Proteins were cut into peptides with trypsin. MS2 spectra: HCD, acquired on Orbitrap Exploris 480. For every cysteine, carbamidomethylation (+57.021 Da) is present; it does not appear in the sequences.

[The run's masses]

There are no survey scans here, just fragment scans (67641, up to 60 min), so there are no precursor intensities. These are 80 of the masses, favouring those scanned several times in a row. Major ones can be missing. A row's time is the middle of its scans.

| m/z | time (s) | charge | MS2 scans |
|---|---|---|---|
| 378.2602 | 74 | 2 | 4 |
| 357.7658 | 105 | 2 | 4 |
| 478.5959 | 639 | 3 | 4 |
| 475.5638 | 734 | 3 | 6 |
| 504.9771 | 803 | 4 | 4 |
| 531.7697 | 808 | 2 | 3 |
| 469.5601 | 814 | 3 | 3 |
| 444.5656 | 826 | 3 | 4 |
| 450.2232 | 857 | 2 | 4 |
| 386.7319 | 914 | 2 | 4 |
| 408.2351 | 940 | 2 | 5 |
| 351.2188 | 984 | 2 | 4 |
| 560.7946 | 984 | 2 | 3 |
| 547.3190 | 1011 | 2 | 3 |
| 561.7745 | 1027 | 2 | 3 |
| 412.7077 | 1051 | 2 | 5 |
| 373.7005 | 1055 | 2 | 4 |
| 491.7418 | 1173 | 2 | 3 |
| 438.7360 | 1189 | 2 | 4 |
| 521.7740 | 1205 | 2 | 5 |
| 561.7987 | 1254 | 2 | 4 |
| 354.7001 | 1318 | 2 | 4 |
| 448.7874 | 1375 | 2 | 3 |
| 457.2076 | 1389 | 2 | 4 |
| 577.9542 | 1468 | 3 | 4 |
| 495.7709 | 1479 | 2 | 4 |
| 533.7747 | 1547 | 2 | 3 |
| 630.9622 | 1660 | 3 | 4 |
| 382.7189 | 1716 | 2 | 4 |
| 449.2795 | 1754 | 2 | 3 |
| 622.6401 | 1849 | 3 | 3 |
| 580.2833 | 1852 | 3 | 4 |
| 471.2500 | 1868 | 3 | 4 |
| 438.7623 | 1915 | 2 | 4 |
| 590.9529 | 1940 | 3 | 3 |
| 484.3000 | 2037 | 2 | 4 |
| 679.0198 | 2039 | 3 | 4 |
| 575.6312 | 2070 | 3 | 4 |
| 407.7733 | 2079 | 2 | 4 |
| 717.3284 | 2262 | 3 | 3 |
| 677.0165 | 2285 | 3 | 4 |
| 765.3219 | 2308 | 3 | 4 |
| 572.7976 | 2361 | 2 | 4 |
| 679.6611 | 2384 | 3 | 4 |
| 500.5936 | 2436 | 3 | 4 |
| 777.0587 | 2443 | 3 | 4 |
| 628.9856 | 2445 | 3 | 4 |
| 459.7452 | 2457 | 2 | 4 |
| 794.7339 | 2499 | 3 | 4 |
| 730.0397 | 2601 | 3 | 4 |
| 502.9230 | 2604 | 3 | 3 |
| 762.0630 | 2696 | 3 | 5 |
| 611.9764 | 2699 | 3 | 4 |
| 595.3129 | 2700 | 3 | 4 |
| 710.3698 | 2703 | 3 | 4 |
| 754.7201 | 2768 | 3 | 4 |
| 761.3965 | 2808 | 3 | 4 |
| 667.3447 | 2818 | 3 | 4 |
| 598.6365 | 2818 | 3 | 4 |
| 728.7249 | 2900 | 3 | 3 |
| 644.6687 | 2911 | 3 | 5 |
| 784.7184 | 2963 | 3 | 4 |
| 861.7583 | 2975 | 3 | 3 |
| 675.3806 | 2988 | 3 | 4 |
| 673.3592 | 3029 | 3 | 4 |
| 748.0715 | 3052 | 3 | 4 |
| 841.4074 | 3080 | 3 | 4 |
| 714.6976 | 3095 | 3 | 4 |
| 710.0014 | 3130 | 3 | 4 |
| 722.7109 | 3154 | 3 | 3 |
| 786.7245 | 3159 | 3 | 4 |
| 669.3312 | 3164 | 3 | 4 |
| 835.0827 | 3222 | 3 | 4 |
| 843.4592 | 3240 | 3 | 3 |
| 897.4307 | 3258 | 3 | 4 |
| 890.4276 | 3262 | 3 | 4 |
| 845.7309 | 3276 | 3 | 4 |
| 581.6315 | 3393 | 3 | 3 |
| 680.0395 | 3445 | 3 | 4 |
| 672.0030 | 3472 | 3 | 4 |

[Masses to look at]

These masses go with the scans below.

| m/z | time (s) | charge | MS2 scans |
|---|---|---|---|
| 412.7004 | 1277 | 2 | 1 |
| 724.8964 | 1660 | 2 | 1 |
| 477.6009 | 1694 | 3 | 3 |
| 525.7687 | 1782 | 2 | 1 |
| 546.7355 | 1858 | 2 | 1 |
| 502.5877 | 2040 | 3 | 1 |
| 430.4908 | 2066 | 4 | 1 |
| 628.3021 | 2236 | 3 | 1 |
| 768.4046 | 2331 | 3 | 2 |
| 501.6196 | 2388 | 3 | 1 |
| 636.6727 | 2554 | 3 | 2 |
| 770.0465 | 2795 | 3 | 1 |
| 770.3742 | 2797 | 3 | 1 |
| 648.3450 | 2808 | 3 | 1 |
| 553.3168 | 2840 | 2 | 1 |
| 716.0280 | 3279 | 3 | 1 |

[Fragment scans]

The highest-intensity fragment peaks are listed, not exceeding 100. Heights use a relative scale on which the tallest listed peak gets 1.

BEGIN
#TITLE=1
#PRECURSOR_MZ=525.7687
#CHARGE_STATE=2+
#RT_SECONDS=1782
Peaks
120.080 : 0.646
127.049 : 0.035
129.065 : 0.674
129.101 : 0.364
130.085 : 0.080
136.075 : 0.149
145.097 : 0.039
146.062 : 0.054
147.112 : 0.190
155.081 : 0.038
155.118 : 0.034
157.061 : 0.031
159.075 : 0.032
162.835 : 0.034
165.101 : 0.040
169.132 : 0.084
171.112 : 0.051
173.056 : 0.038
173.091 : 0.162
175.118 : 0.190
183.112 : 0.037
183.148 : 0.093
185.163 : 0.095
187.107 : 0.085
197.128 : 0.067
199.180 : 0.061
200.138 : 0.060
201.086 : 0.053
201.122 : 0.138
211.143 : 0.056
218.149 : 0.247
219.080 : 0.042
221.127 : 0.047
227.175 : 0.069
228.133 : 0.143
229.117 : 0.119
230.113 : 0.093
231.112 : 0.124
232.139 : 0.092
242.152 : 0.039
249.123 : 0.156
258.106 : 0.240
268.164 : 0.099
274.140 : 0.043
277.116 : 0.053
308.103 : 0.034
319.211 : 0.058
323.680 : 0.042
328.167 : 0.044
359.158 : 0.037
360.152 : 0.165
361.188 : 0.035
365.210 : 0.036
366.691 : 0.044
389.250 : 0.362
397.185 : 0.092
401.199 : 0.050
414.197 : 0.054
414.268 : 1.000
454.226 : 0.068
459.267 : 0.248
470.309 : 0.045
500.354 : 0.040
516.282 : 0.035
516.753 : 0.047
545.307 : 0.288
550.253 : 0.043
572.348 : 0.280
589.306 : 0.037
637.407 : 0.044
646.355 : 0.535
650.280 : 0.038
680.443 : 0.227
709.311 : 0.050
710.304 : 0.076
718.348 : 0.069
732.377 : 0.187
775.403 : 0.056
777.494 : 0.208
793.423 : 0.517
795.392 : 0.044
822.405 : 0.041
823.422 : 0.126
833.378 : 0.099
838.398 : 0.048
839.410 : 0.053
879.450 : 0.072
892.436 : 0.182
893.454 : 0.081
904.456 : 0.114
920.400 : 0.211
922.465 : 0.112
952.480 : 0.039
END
Interpretation: GAEFTMPVAK
Assignment confidence: 99%
Fragment assignments:
| m/z | ion |
|---|---|
| 147.112 | y1+ +K |
| 218.149 | y2+ +A |
| 414.268 | y4+ +PV |
| 545.307 | y5+ +M |
| 646.355 | y6+ +T |
| 323.680 | y6++ |
| 793.423 | y7+ +F |
| 922.465 | y8+ +E |
| 129.065 | b2+ +GA |
| 258.106 | b3+ +E |
| 833.378 | b8+ |
| 129.101 | y1-H2O+ |
| 130.085 | y1-NH3+ |
| 200.138 | y2-H2O+ |
| 201.122 | y2-NH3+ |
| 904.456 | y8-H2O+ |
| 230.113 | a3+ |
| 516.753 | parent-H2O++ |
| 169.132 | PV-CO internal |
| 171.112 | VA internal |
| 173.091 | AE-CO internal |
| 197.128 | PV internal |
| 201.086 | AE internal |
| 221.127 | FT-CO internal |
| 231.112 | FT-H2O internal |
| 249.123 | FT internal |
| 268.164 | PVA internal |
| 277.116 | EF internal |
| 328.167 | MPV internal |
| 120.080 | F immonium |
Likely co-fragmented peptide: GDFCIQVGR, charge 2, m/z 526.25; its peaks: b2+ 173.056, y1+ 175.118, y2+ 232.139, y4+ 459.267, y5+ 572.348, y6+ 732.377, y7+ 879.450

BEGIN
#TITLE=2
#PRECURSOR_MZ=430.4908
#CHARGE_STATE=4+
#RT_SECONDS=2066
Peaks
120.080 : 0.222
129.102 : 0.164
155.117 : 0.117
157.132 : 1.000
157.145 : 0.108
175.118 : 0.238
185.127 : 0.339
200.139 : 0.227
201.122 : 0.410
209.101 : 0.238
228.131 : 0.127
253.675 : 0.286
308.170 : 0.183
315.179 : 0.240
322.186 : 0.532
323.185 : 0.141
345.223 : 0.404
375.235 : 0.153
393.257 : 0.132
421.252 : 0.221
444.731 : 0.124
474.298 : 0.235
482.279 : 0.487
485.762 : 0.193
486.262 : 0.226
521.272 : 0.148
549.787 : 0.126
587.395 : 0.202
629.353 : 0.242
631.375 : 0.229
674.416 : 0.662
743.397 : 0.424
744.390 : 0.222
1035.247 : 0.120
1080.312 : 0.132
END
Interpretation: LAHVLSGANLNFHGLR
Assignment confidence: 99%
Fragment assignments:
| m/z | ion |
|---|---|
| 175.118 | y1+ +R |
| 345.223 | y3+ +GL |
| 482.279 | y4+ +H |
| 629.353 | y5+ +F |
| 315.179 | y5++ |
| 743.397 | y6+ +N |
| 485.762 | y8++ +NL |
| 549.787 | y10++ +GA |
| 185.127 | b2+ +LA |
| 322.186 | b3+ +H |
| 421.252 | b4+ +V |
| 157.132 | a2+ |
| 393.257 | a4+ |
| 200.139 | NL-CO internal |
| 201.122 | LS internal |
| 209.101 | AH internal |
| 228.131 | NL internal |
| 308.170 | AHV internal |
| 120.080 | F immonium |
| 486.262 | y8++ isotope |

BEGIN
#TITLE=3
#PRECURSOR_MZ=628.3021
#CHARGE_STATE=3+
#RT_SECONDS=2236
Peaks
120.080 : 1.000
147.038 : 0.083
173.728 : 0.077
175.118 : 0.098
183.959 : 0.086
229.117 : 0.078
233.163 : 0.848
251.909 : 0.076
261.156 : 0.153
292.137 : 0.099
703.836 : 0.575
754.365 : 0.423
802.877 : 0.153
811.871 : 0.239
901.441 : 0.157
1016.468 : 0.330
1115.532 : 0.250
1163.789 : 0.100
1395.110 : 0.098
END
Interpretation: FIDTPGHVDFTYEVSR
Assignment confidence: 90%
Fragment assignments:
| m/z | ion |
|---|---|
| 175.118 | y1+ +R |
| 754.365 | y6+ |
| 901.441 | y7+ +F |
| 1016.468 | y8+ +D |
| 1115.532 | y9+ +V |
| 703.836 | y12++ +PGH |
| 811.871 | y14++ +DT |
| 261.156 | b2+ +FI |
| 802.877 | y14-H2O++ |
| 233.163 | a2+ |
| 229.117 | ID internal |
| 292.137 | PGH internal |
| 120.080 | F immonium |

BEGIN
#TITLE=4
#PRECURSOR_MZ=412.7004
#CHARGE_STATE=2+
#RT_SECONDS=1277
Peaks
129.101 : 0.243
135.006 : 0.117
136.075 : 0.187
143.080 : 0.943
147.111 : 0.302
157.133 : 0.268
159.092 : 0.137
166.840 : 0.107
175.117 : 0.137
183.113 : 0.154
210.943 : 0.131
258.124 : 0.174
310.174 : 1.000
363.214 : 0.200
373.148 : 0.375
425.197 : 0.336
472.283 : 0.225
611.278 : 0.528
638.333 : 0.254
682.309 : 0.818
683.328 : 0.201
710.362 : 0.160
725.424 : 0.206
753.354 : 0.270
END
Interpretation: AAAWDYK
Assignment confidence: 99%
Fragment assignments:
| m/z | ion |
|---|---|
| 147.111 | y1+ +K |
| 310.174 | y2+ +Y |
| 425.197 | y3+ +D |
| 611.278 | y4+ +W |
| 682.309 | y5+ +A |
| 753.354 | y6+ +A |
| 143.080 | b2+ +AA |
| 129.101 | y1-H2O+ |
| 258.124 | AW internal |
| 373.148 | AWD internal |
| 136.075 | Y immonium |
| 159.092 | W immonium |

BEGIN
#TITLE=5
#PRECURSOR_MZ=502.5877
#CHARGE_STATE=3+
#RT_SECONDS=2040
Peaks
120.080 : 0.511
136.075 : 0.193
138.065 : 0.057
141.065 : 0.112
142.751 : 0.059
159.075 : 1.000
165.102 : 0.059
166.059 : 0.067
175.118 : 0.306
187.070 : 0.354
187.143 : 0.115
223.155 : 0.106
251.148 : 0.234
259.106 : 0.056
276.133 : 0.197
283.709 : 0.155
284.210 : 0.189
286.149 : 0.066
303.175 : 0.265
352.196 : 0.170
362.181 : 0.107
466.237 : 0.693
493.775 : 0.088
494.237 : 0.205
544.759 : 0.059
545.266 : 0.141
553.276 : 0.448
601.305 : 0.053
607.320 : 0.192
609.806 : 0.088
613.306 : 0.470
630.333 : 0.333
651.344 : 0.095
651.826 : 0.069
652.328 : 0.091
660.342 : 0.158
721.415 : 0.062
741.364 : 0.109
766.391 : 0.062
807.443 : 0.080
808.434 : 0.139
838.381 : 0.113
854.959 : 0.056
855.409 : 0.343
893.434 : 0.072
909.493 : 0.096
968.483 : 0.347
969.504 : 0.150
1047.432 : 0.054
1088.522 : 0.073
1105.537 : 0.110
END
Interpretation: DATLHLNQFYQR
Assignment confidence: 99%
Fragment assignments:
| m/z | ion |
|---|---|
| 175.118 | y1+ +R |
| 303.175 | y2+ +Q |
| 466.237 | y3+ +Y |
| 613.306 | y4+ +F |
| 741.364 | y5+ +Q |
| 855.409 | y6+ +N |
| 968.483 | y7+ +L |
| 1105.537 | y8+ +H |
| 553.276 | y8++ |
| 660.342 | y10++ +TL |
| 187.070 | b2+ +DA |
| 651.344 | b6+ |
| 893.434 | b8+ +NQ |
| 286.149 | y2-NH3+ |
| 838.381 | y6-NH3+ |
| 1088.522 | y8-NH3+ |
| 544.759 | y8-NH3++ |
| 601.305 | y9-NH3++ |
| 651.826 | y10-NH3++ |
| 159.075 | a2+ |
| 223.155 | LH-CO internal |
| 251.148 | LH internal |
| 276.133 | QF internal |
| 352.196 | TLH internal |
| 120.080 | F immonium |
| 136.075 | Y immonium |
| 652.328 | y10-NH3++ isotope |

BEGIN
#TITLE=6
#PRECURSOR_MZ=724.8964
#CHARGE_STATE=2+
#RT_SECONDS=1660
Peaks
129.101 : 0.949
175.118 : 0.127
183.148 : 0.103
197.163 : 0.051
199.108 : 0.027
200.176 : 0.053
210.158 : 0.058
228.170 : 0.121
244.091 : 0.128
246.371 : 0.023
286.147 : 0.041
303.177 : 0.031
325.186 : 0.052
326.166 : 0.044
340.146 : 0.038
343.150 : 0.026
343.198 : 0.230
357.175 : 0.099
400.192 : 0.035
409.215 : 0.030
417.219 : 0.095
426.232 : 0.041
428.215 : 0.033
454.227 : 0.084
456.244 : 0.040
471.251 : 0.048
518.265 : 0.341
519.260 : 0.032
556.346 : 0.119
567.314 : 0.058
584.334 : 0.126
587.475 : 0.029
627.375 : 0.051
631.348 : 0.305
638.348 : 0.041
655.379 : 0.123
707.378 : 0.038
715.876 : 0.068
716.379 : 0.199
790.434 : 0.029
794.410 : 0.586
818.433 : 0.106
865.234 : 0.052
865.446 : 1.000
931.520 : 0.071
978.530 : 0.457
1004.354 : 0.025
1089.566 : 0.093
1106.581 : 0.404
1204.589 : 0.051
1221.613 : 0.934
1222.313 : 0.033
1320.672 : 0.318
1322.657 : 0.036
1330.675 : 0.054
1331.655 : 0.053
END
Interpretation: KVDQLAYLTNQR
Assignment confidence: 99%
Fragment assignments:
| m/z | ion |
|---|---|
| 175.118 | y1+ +R |
| 303.177 | y2+ +Q |
| 417.219 | y3+ +N |
| 518.265 | y4+ +T |
| 631.348 | y5+ +L |
| 794.410 | y6+ +Y |
| 865.446 | y7+ +A |
| 978.530 | y8+ +L |
| 1106.581 | y9+ +Q |
| 1221.613 | y10+ +D |
| 1320.672 | y11+ +V |
| 228.170 | b2+ +KV |
| 343.198 | b3+ +D |
| 471.251 | b4+ +Q |
| 584.334 | b5+ +L |
| 655.379 | b6+ +A |
| 818.433 | b7+ +Y |
| 931.520 | b8+ +L |
| 286.147 | y2-NH3+ |
| 400.192 | y3-NH3+ |
| 1089.566 | y9-NH3+ |
| 1204.589 | y10-NH3+ |
| 210.158 | b2-H2O+ |
| 325.186 | b3-H2O+ |
| 326.166 | b3-NH3+ |
| 454.227 | b4-NH3+ |
| 567.314 | b5-NH3+ |
| 638.348 | b6-NH3+ |
| 200.176 | a2+ |
| 627.375 | a6+ |
| 715.876 | parent-H2O++ |
| 716.379 | parent-NH3++ |
| 244.091 | DQ internal |
| 357.175 | DQL internal |
| 456.244 | VDQL internal |

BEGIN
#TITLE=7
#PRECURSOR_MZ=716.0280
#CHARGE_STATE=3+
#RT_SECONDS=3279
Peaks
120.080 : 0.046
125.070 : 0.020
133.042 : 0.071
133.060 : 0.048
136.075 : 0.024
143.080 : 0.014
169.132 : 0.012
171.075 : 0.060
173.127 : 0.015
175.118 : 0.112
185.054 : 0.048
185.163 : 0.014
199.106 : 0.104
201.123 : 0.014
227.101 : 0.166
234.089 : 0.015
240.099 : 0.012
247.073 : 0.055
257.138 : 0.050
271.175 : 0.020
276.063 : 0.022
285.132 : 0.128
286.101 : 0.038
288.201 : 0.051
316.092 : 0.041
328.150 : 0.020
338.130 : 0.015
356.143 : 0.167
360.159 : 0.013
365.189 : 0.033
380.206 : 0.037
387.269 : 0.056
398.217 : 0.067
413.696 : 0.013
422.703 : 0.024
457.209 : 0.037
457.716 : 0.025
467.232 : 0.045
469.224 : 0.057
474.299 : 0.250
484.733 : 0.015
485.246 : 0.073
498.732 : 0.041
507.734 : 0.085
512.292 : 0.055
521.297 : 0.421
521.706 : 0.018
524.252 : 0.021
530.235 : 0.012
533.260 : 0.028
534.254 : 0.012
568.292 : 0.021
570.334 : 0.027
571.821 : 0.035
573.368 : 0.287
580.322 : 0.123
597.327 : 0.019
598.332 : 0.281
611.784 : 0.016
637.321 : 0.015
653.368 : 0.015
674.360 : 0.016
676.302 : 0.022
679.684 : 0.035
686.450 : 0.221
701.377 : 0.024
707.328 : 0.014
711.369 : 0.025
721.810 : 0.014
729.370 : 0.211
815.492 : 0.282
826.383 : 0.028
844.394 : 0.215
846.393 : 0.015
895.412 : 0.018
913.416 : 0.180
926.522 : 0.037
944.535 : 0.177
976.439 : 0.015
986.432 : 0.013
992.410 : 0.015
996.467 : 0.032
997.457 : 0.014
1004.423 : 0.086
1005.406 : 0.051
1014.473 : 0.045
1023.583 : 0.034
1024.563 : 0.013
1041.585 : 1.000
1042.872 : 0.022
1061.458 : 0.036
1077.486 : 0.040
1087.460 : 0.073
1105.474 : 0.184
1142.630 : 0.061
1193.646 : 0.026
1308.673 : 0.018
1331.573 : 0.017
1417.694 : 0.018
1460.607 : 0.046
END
Interpretation: HFLSLMDCTPEELVSVIR
Assignment confidence: 99%
Fragment assignments:
| m/z | ion |
|---|---|
| 175.118 | y1+ +R |
| 288.201 | y2+ +I |
| 387.269 | y3+ +V |
| 474.299 | y4+ +S |
| 573.368 | y5+ +V |
| 686.450 | y6+ +L |
| 815.492 | y7+ +E |
| 944.535 | y8+ +E |
| 1041.585 | y9+ +P |
| 521.297 | y9++ |
| 1142.630 | y10+ +T |
| 571.821 | y10++ |
| 1417.694 | y12+ +DC |
| 285.132 | b2+ +HF |
| 398.217 | b3+ +L |
| 485.246 | b4+ +S |
| 598.332 | b5+ +L |
| 729.370 | b6+ +M |
| 365.189 | b6++ |
| 844.394 | b7+ +D |
| 422.703 | b7++ |
| 1004.423 | b8+ +C |
| 1105.474 | b9+ +T |
| 1331.573 | b11+ +PE |
| 1460.607 | b12+ +E |
| 271.175 | y2-NH3+ |
| 926.522 | y8-H2O+ |
| 1023.583 | y9-H2O+ |
| 1024.563 | y9-NH3+ |
| 512.292 | y9-H2O++ |
| 380.206 | b3-H2O+ |
| 467.232 | b4-H2O+ |
| 580.322 | b5-H2O+ |
| 826.383 | b7-H2O+ |
| 413.696 | b7-H2O++ |
| 1087.460 | b9-H2O+ |
| 257.138 | a2+ |
| 570.334 | a5+ |
| 701.377 | a6+ |
| 173.127 | LS-CO internal |
| 199.106 | TP internal |
| 201.123 | LS internal |
| 227.101 | PE internal |
| 247.073 | MD internal |
| 276.063 | DC internal |
| 328.150 | TPE internal |
| 338.130 | PEE-H2O internal |
| 356.143 | PEE internal |
| 360.159 | LMD internal |
| 469.224 | PEEL internal |
| 568.292 | PEELV internal |
| 120.080 | F immonium |
| 133.042 | C(cam) immonium |

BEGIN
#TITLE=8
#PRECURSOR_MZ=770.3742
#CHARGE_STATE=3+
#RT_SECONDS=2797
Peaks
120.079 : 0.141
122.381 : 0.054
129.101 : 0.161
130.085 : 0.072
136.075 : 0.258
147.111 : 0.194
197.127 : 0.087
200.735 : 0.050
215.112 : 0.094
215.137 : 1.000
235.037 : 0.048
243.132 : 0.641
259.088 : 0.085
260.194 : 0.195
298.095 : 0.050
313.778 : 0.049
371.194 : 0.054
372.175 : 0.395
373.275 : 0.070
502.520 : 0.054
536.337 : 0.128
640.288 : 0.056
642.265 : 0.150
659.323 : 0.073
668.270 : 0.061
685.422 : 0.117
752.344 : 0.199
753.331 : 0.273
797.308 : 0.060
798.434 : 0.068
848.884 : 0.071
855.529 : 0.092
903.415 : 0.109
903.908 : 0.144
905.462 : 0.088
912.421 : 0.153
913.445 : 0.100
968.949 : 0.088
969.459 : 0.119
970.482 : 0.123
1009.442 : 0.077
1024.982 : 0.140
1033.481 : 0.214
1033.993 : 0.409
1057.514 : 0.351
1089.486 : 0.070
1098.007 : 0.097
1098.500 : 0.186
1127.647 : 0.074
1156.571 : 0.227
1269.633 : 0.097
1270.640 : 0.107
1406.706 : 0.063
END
Interpretation: LEEIQECHLVSGDFDYLLK selected as M+1
Assignment confidence: 60%
Close rivals: LEEIQ[Deamidated]ECHLVSGDFDYLLK (prob. 15%)
Fragment assignments, assuming the first:
| m/z | ion |
|---|---|
| 147.111 | y1+ +K |
| 260.194 | y2+ +L |
| 373.275 | y3+ +L |
| 536.337 | y4+ +Y |
| 798.434 | y6+ +FD |
| 913.445 | y7+ +D |
| 970.482 | y8+ +G |
| 1057.514 | y9+ +S |
| 1156.571 | y10+ +V |
| 1269.633 | y11+ +L |
| 1406.706 | y12+ +H |
| 912.421 | y15++ +QEC |
| 968.949 | y16++ +I |
| 1033.481 | y17++ +E |
| 1098.007 | y18++ +E |
| 243.132 | b2+ +LE |
| 372.175 | b3+ +E |
| 1024.982 | b17++ |
| 129.101 | y1-H2O+ |
| 130.085 | y1-NH3+ |
| 903.415 | y15-H2O++ |
| 903.908 | y15-NH3++ |
| 1089.486 | y18-NH3++ |
| 215.137 | a2+ |
| 259.088 | EE internal |
| 298.095 | CH internal |
| 120.079 | F immonium |
| 136.075 | Y immonium |
| 969.459 | y16++ isotope |
| 1098.500 | y18++ isotope |
| 1270.640 | y11+ isotope |

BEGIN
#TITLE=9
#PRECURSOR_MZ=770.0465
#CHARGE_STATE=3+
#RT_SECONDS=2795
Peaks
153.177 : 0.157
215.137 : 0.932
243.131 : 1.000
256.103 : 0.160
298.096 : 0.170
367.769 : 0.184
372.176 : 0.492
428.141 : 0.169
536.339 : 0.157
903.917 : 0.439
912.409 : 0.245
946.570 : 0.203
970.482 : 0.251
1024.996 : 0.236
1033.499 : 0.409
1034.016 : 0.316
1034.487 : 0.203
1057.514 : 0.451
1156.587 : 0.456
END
Interpretation: LEEIQECHLVSGDFDYLLK
Assignment confidence: 90%
Fragment assignments:
| m/z | ion |
|---|---|
| 536.339 | y4+ |
| 970.482 | y8+ |
| 1057.514 | y9+ +S |
| 1156.587 | y10+ +V |
| 1033.499 | y17++ |
| 243.131 | b2+ +LE |
| 372.176 | b3+ +E |
| 903.917 | y15-NH3++ |
| 1024.996 | y17-NH3++ |
| 215.137 | a2+ |
| 298.096 | CH internal |

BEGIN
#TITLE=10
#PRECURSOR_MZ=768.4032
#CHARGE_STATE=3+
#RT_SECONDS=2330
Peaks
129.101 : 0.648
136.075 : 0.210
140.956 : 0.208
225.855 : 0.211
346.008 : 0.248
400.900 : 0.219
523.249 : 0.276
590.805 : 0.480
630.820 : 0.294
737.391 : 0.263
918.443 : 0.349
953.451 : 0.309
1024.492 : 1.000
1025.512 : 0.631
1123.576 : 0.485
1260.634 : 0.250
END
Interpretation: KIQVAMGDVTHVASETIQGYR
Assignment confidence: 90%
Fragment assignments:
| m/z | ion |
|---|---|
| 737.391 | y6+ |
| 953.451 | y8+ +SE |
| 1024.492 | y9+ +A |
| 1123.576 | y10+ +V |
| 1260.634 | y11+ +H |
| 630.820 | y11++ |
| 590.805 | b11++ |
| 136.075 | Y immonium |

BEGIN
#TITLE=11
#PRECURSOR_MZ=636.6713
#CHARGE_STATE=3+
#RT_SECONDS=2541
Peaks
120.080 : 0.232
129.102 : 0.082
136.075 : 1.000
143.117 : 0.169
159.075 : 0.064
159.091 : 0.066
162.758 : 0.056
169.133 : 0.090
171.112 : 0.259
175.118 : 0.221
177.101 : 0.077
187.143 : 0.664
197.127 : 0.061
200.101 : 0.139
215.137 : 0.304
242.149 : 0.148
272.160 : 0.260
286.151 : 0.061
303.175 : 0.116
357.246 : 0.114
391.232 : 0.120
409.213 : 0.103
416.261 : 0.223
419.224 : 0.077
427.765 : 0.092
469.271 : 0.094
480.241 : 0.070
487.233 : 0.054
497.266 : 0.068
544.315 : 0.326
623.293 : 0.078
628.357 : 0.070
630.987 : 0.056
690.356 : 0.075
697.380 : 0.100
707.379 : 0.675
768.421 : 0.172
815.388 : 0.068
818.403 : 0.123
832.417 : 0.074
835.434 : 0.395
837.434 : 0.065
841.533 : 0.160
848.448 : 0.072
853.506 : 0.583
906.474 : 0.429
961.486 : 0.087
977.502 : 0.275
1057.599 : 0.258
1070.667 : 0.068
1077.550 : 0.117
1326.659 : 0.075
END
Interpretation: VAALNIDAYAAQYQIQR
Assignment confidence: 99%
Fragment assignments:
| m/z | ion |
|---|---|
| 175.118 | y1+ +R |
| 303.175 | y2+ +Q |
| 416.261 | y3+ +I |
| 544.315 | y4+ +Q |
| 707.379 | y5+ +Y |
| 835.434 | y6+ +Q |
| 906.474 | y7+ +A |
| 977.502 | y8+ +A |
| 1326.659 | y11+ +DAY |
| 171.112 | b2+ +VA |
| 242.149 | b3+ +A |
| 469.271 | b5+ +LN |
| 697.380 | b7+ +ID |
| 768.421 | b8+ +A |
| 286.151 | y2-NH3+ |
| 690.356 | y5-NH3+ |
| 818.403 | y6-NH3+ |
| 143.117 | a2+ |
| 630.987 | parent-NH3+++ |
| 200.101 | AQ internal |
| 136.075 | Y immonium |

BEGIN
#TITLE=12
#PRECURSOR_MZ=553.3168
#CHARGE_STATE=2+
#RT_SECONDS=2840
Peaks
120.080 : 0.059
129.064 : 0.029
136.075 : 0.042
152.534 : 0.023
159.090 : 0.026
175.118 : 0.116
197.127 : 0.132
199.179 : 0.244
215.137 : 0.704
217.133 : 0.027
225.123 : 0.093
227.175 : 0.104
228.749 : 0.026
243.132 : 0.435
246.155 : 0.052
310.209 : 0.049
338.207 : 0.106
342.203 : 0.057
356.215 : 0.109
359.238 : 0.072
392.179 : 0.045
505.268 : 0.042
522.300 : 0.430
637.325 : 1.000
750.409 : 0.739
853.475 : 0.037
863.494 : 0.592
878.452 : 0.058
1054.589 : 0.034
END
Interpretation: ELLIDYLAR
Assignment confidence: 99%
Fragment assignments:
| m/z | ion |
|---|---|
| 175.118 | y1+ +R |
| 246.155 | y2+ +A |
| 359.238 | y3+ +L |
| 522.300 | y4+ +Y |
| 637.325 | y5+ +D |
| 750.409 | y6+ +I |
| 863.494 | y7+ +L |
| 243.132 | b2+ +EL |
| 356.215 | b3+ +L |
| 225.123 | b2-H2O+ |
| 338.207 | b3-H2O+ |
| 215.137 | a2+ |
| 199.179 | LL-CO internal |
| 227.175 | LL internal |
| 342.203 | LID internal |
| 392.179 | IDY internal |
| 136.075 | Y immonium |

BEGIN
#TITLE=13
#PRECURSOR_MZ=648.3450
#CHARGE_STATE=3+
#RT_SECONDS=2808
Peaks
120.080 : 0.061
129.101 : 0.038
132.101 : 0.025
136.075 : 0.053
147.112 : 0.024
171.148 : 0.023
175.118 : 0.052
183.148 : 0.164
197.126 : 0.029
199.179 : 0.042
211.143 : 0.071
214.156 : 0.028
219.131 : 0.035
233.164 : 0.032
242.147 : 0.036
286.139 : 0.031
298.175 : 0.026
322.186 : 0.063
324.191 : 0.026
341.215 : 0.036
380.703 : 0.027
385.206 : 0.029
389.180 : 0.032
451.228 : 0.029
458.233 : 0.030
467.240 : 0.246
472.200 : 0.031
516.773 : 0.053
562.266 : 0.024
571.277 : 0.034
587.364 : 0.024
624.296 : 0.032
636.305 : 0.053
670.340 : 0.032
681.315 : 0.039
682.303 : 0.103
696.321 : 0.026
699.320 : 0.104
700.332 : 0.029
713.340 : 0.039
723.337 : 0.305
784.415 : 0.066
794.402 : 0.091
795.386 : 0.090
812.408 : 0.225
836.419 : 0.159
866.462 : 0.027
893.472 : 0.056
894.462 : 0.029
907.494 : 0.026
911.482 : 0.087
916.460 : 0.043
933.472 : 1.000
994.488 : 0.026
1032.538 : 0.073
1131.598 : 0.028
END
Interpretation: QLVADDGLVVPLSNAEFR
Assignment confidence: 99%
Fragment assignments:
| m/z | ion |
|---|---|
| 175.118 | y1+ +R |
| 322.186 | y2+ +F |
| 451.228 | y3+ +E |
| 636.305 | y5+ +NA |
| 723.337 | y6+ +S |
| 836.419 | y7+ +L |
| 933.472 | y8+ +P |
| 467.240 | y8++ |
| 1032.538 | y9+ +V |
| 516.773 | y9++ |
| 1131.598 | y10+ +V |
| 242.147 | b2+ +QL |
| 341.215 | b3+ +V |
| 699.320 | b7+ |
| 812.408 | b8+ +L |
| 911.482 | b9+ +V |
| 458.233 | y8-H2O++ |
| 324.191 | b3-NH3+ |
| 624.296 | b6-H2O+ |
| 681.315 | b7-H2O+ |
| 682.303 | b7-NH3+ |
| 794.402 | b8-H2O+ |
| 795.386 | b8-NH3+ |
| 893.472 | b9-H2O+ |
| 214.156 | a2+ |
| 784.415 | a8+ |
| 183.148 | PL-CO internal |
| 197.126 | VP internal |
| 211.143 | PL internal |
| 286.139 | VAD internal |
| 298.175 | PLS internal |
| 385.206 | DGLV internal |
| 120.080 | F immonium |

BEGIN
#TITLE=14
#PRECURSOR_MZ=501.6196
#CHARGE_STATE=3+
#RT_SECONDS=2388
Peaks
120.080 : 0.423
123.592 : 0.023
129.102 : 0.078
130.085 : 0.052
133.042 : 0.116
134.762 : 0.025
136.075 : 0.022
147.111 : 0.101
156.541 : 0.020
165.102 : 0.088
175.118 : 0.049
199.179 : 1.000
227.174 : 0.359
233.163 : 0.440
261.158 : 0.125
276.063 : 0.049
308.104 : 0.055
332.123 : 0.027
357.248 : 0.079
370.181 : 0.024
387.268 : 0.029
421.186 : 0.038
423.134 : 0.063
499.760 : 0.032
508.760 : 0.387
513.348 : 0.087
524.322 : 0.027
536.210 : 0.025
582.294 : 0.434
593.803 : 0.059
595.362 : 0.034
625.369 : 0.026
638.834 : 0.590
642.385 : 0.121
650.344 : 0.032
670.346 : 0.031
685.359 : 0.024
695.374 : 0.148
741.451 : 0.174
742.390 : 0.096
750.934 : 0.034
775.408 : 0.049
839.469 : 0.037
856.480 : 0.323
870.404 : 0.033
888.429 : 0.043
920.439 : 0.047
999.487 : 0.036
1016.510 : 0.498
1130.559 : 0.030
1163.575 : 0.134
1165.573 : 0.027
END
Interpretation: IILFCDVERPLK
Assignment confidence: 99%
Fragment assignments:
| m/z | ion |
|---|---|
| 147.111 | y1+ +K |
| 357.248 | y3+ +PL |
| 513.348 | y4+ +R |
| 642.385 | y5+ +E |
| 741.451 | y6+ +V |
| 856.480 | y7+ +D |
| 1016.510 | y8+ +C |
| 508.760 | y8++ |
| 1163.575 | y9+ +F |
| 582.294 | y9++ |
| 638.834 | y10++ +L |
| 695.374 | y11++ +I |
| 227.174 | b2+ +II |
| 129.102 | y1-H2O+ |
| 130.085 | y1-NH3+ |
| 625.369 | y5-NH3+ |
| 999.487 | y8-NH3+ |
| 499.760 | y8-H2O++ |
| 670.346 | b11-NH3++ |
| 199.179 | a2+ |
| 233.163 | LF-CO internal |
| 261.158 | LF internal |
| 276.063 | CD internal |
| 308.104 | FC internal |
| 421.186 | LFC internal |
| 536.210 | LFCD internal |
| 120.080 | F immonium |
| 133.042 | C(cam) immonium |

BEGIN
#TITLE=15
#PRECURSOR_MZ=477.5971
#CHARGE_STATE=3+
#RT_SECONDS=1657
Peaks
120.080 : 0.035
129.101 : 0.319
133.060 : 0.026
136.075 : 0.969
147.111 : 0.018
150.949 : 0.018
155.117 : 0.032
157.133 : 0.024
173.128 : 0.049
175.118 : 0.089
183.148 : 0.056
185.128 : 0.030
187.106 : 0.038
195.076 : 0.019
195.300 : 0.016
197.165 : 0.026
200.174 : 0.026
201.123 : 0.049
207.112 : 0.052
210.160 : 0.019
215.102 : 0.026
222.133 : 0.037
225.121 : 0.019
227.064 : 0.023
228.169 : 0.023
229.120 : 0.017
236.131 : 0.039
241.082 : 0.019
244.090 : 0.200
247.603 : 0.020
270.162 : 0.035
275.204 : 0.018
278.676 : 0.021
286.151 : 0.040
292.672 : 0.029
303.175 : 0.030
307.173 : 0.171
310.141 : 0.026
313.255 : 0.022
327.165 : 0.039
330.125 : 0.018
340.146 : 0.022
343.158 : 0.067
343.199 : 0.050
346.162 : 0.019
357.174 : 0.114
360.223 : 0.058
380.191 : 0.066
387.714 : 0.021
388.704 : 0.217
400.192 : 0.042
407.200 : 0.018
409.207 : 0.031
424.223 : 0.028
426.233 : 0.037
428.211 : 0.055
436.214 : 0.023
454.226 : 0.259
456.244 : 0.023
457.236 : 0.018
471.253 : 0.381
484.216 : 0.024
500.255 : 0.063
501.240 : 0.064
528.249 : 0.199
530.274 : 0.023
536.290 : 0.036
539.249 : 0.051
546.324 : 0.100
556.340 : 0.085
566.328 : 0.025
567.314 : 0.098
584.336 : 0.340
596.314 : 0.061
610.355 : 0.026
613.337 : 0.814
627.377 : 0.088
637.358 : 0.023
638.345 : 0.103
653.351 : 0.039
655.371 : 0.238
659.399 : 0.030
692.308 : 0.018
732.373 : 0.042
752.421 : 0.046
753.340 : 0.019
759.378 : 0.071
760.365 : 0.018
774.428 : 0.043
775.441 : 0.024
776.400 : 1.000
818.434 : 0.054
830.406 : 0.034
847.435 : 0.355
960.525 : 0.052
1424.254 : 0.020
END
Compared with scan 6, the neutral mass is about 18.01 Da lighter. Shared peaks include that scan's b2+, b3+, b4+, b5+, b6+, b7+, y1+ and y2+. Moved by the same mass: that scan's y4+ to 500.255, y5+ to 613.337, y6+ to 776.400, y7+ to 847.435, y8+ to 960.525.
Interpretation: KVDQLAYLT[Dehydrated]NQR
Assignment confidence: 80%
Fragment assignments:
| m/z | ion |
|---|---|
| 175.118 | y1+ +R |
| 303.175 | y2+ +Q |
| 500.255 | y4+ +T[Dehydrated]N |
| 613.337 | y5+ +L |
| 307.173 | y5++ |
| 776.400 | y6+ +Y |
| 388.704 | y6++ |
| 847.435 | y7+ +A |
| 424.223 | y7++ |
| 960.525 | y8+ +L |
| 228.169 | b2+ +KV |
| 343.199 | b3+ +D |
| 471.253 | b4+ +Q |
| 236.131 | b4++ |
| 584.336 | b5+ +L |
| 292.672 | b5++ |
| 655.371 | b6+ +A |
| 818.434 | b7+ +Y |
| 286.151 | y2-NH3+ |
| 400.192 | y3-NH3+ |
| 596.314 | y5-NH3+ |
| 759.378 | y6-NH3+ |
| 380.191 | y6-NH3++ |
| 830.406 | y7-NH3+ |
| 210.160 | b2-H2O+ |
| 454.226 | b4-NH3+ |
| 566.328 | b5-H2O+ |
| 567.314 | b5-NH3+ |
| 637.358 | b6-H2O+ |
| 638.345 | b6-NH3+ |
| 200.174 | a2+ |
| 556.340 | a5+ |
| 627.377 | a6+ |
| 157.133 | LA-CO internal |
| 185.128 | LA internal |
| 187.106 | VD-CO internal |
| 215.102 | VD internal |
| 244.090 | DQ internal |
| 343.158 | VDQ internal |
| 357.174 | DQL internal |
| 428.211 | DQLA internal |
| 456.244 | VDQL internal |
| 136.075 | Y immonium |

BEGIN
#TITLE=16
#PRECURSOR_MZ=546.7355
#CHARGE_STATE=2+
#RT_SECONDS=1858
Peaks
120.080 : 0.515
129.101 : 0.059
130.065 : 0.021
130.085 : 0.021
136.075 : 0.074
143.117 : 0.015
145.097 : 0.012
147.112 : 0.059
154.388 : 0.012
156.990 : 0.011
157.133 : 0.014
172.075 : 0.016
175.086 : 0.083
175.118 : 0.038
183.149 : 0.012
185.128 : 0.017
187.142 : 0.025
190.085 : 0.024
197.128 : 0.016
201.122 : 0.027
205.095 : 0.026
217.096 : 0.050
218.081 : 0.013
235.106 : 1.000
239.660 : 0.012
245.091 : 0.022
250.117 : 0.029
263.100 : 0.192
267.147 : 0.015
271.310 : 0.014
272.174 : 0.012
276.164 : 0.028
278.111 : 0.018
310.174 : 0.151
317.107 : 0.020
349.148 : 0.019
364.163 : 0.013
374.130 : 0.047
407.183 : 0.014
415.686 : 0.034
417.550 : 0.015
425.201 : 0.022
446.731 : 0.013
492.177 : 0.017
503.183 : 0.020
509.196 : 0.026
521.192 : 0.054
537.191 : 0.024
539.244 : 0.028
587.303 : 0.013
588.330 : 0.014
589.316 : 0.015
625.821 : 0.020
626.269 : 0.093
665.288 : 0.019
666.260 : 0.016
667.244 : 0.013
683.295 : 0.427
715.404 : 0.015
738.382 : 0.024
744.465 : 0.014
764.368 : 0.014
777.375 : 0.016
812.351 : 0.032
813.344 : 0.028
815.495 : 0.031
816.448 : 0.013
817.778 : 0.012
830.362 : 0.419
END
Interpretation: DFFGSNDYK
Assignment confidence: 99%
Fragment assignments:
| m/z | ion |
|---|---|
| 147.112 | y1+ +K |
| 310.174 | y2+ +Y |
| 425.201 | y3+ +D |
| 539.244 | y4+ +N |
| 626.269 | y5+ +S |
| 683.295 | y6+ +G |
| 830.362 | y7+ +F |
| 415.686 | y7++ |
| 263.100 | b2+ +DF |
| 129.101 | y1-H2O+ |
| 130.085 | y1-NH3+ |
| 407.183 | y3-H2O+ |
| 665.288 | y6-H2O+ |
| 666.260 | y6-NH3+ |
| 812.351 | y7-H2O+ |
| 813.344 | y7-NH3+ |
| 245.091 | b2-H2O+ |
| 235.106 | a2+ |
| 205.095 | FG internal |
| 317.107 | SND internal |
| 374.130 | GSND internal |
| 120.080 | F immonium |
| 136.075 | Y immonium |

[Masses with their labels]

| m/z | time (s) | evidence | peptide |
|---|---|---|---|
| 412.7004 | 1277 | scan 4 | AAAWDYK |
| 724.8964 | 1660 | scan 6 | KVDQLAYLTNQR |
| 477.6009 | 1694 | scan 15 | KVDQLAYLT[Dehydrated]NQR (uncertain) |
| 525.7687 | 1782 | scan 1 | GAEFTMPVAK |
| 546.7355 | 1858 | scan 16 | DFFGSNDYK |
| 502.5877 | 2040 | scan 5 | DATLHLNQFYQR |
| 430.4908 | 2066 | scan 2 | LAHVLSGANLNFHGLR |
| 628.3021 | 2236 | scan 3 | FIDTPGHVDFTYEVSR |
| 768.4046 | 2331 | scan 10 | KIQVAMGDVTHVASETIQGYR |
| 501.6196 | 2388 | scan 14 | IILFCDVERPLK |
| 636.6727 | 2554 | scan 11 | VAALNIDAYAAQYQIQR |
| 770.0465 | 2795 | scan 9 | LEEIQECHLVSGDFDYLLK |
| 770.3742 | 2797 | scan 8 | LEEIQECHLVSGDFDYLLK selected as M+1 (uncertain) |
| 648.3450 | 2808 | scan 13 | QLVADDGLVVPLSNAEFR |
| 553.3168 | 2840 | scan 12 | ELLIDYLAR |
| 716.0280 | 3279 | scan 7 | HFLSLMDCTPEELVSVIR |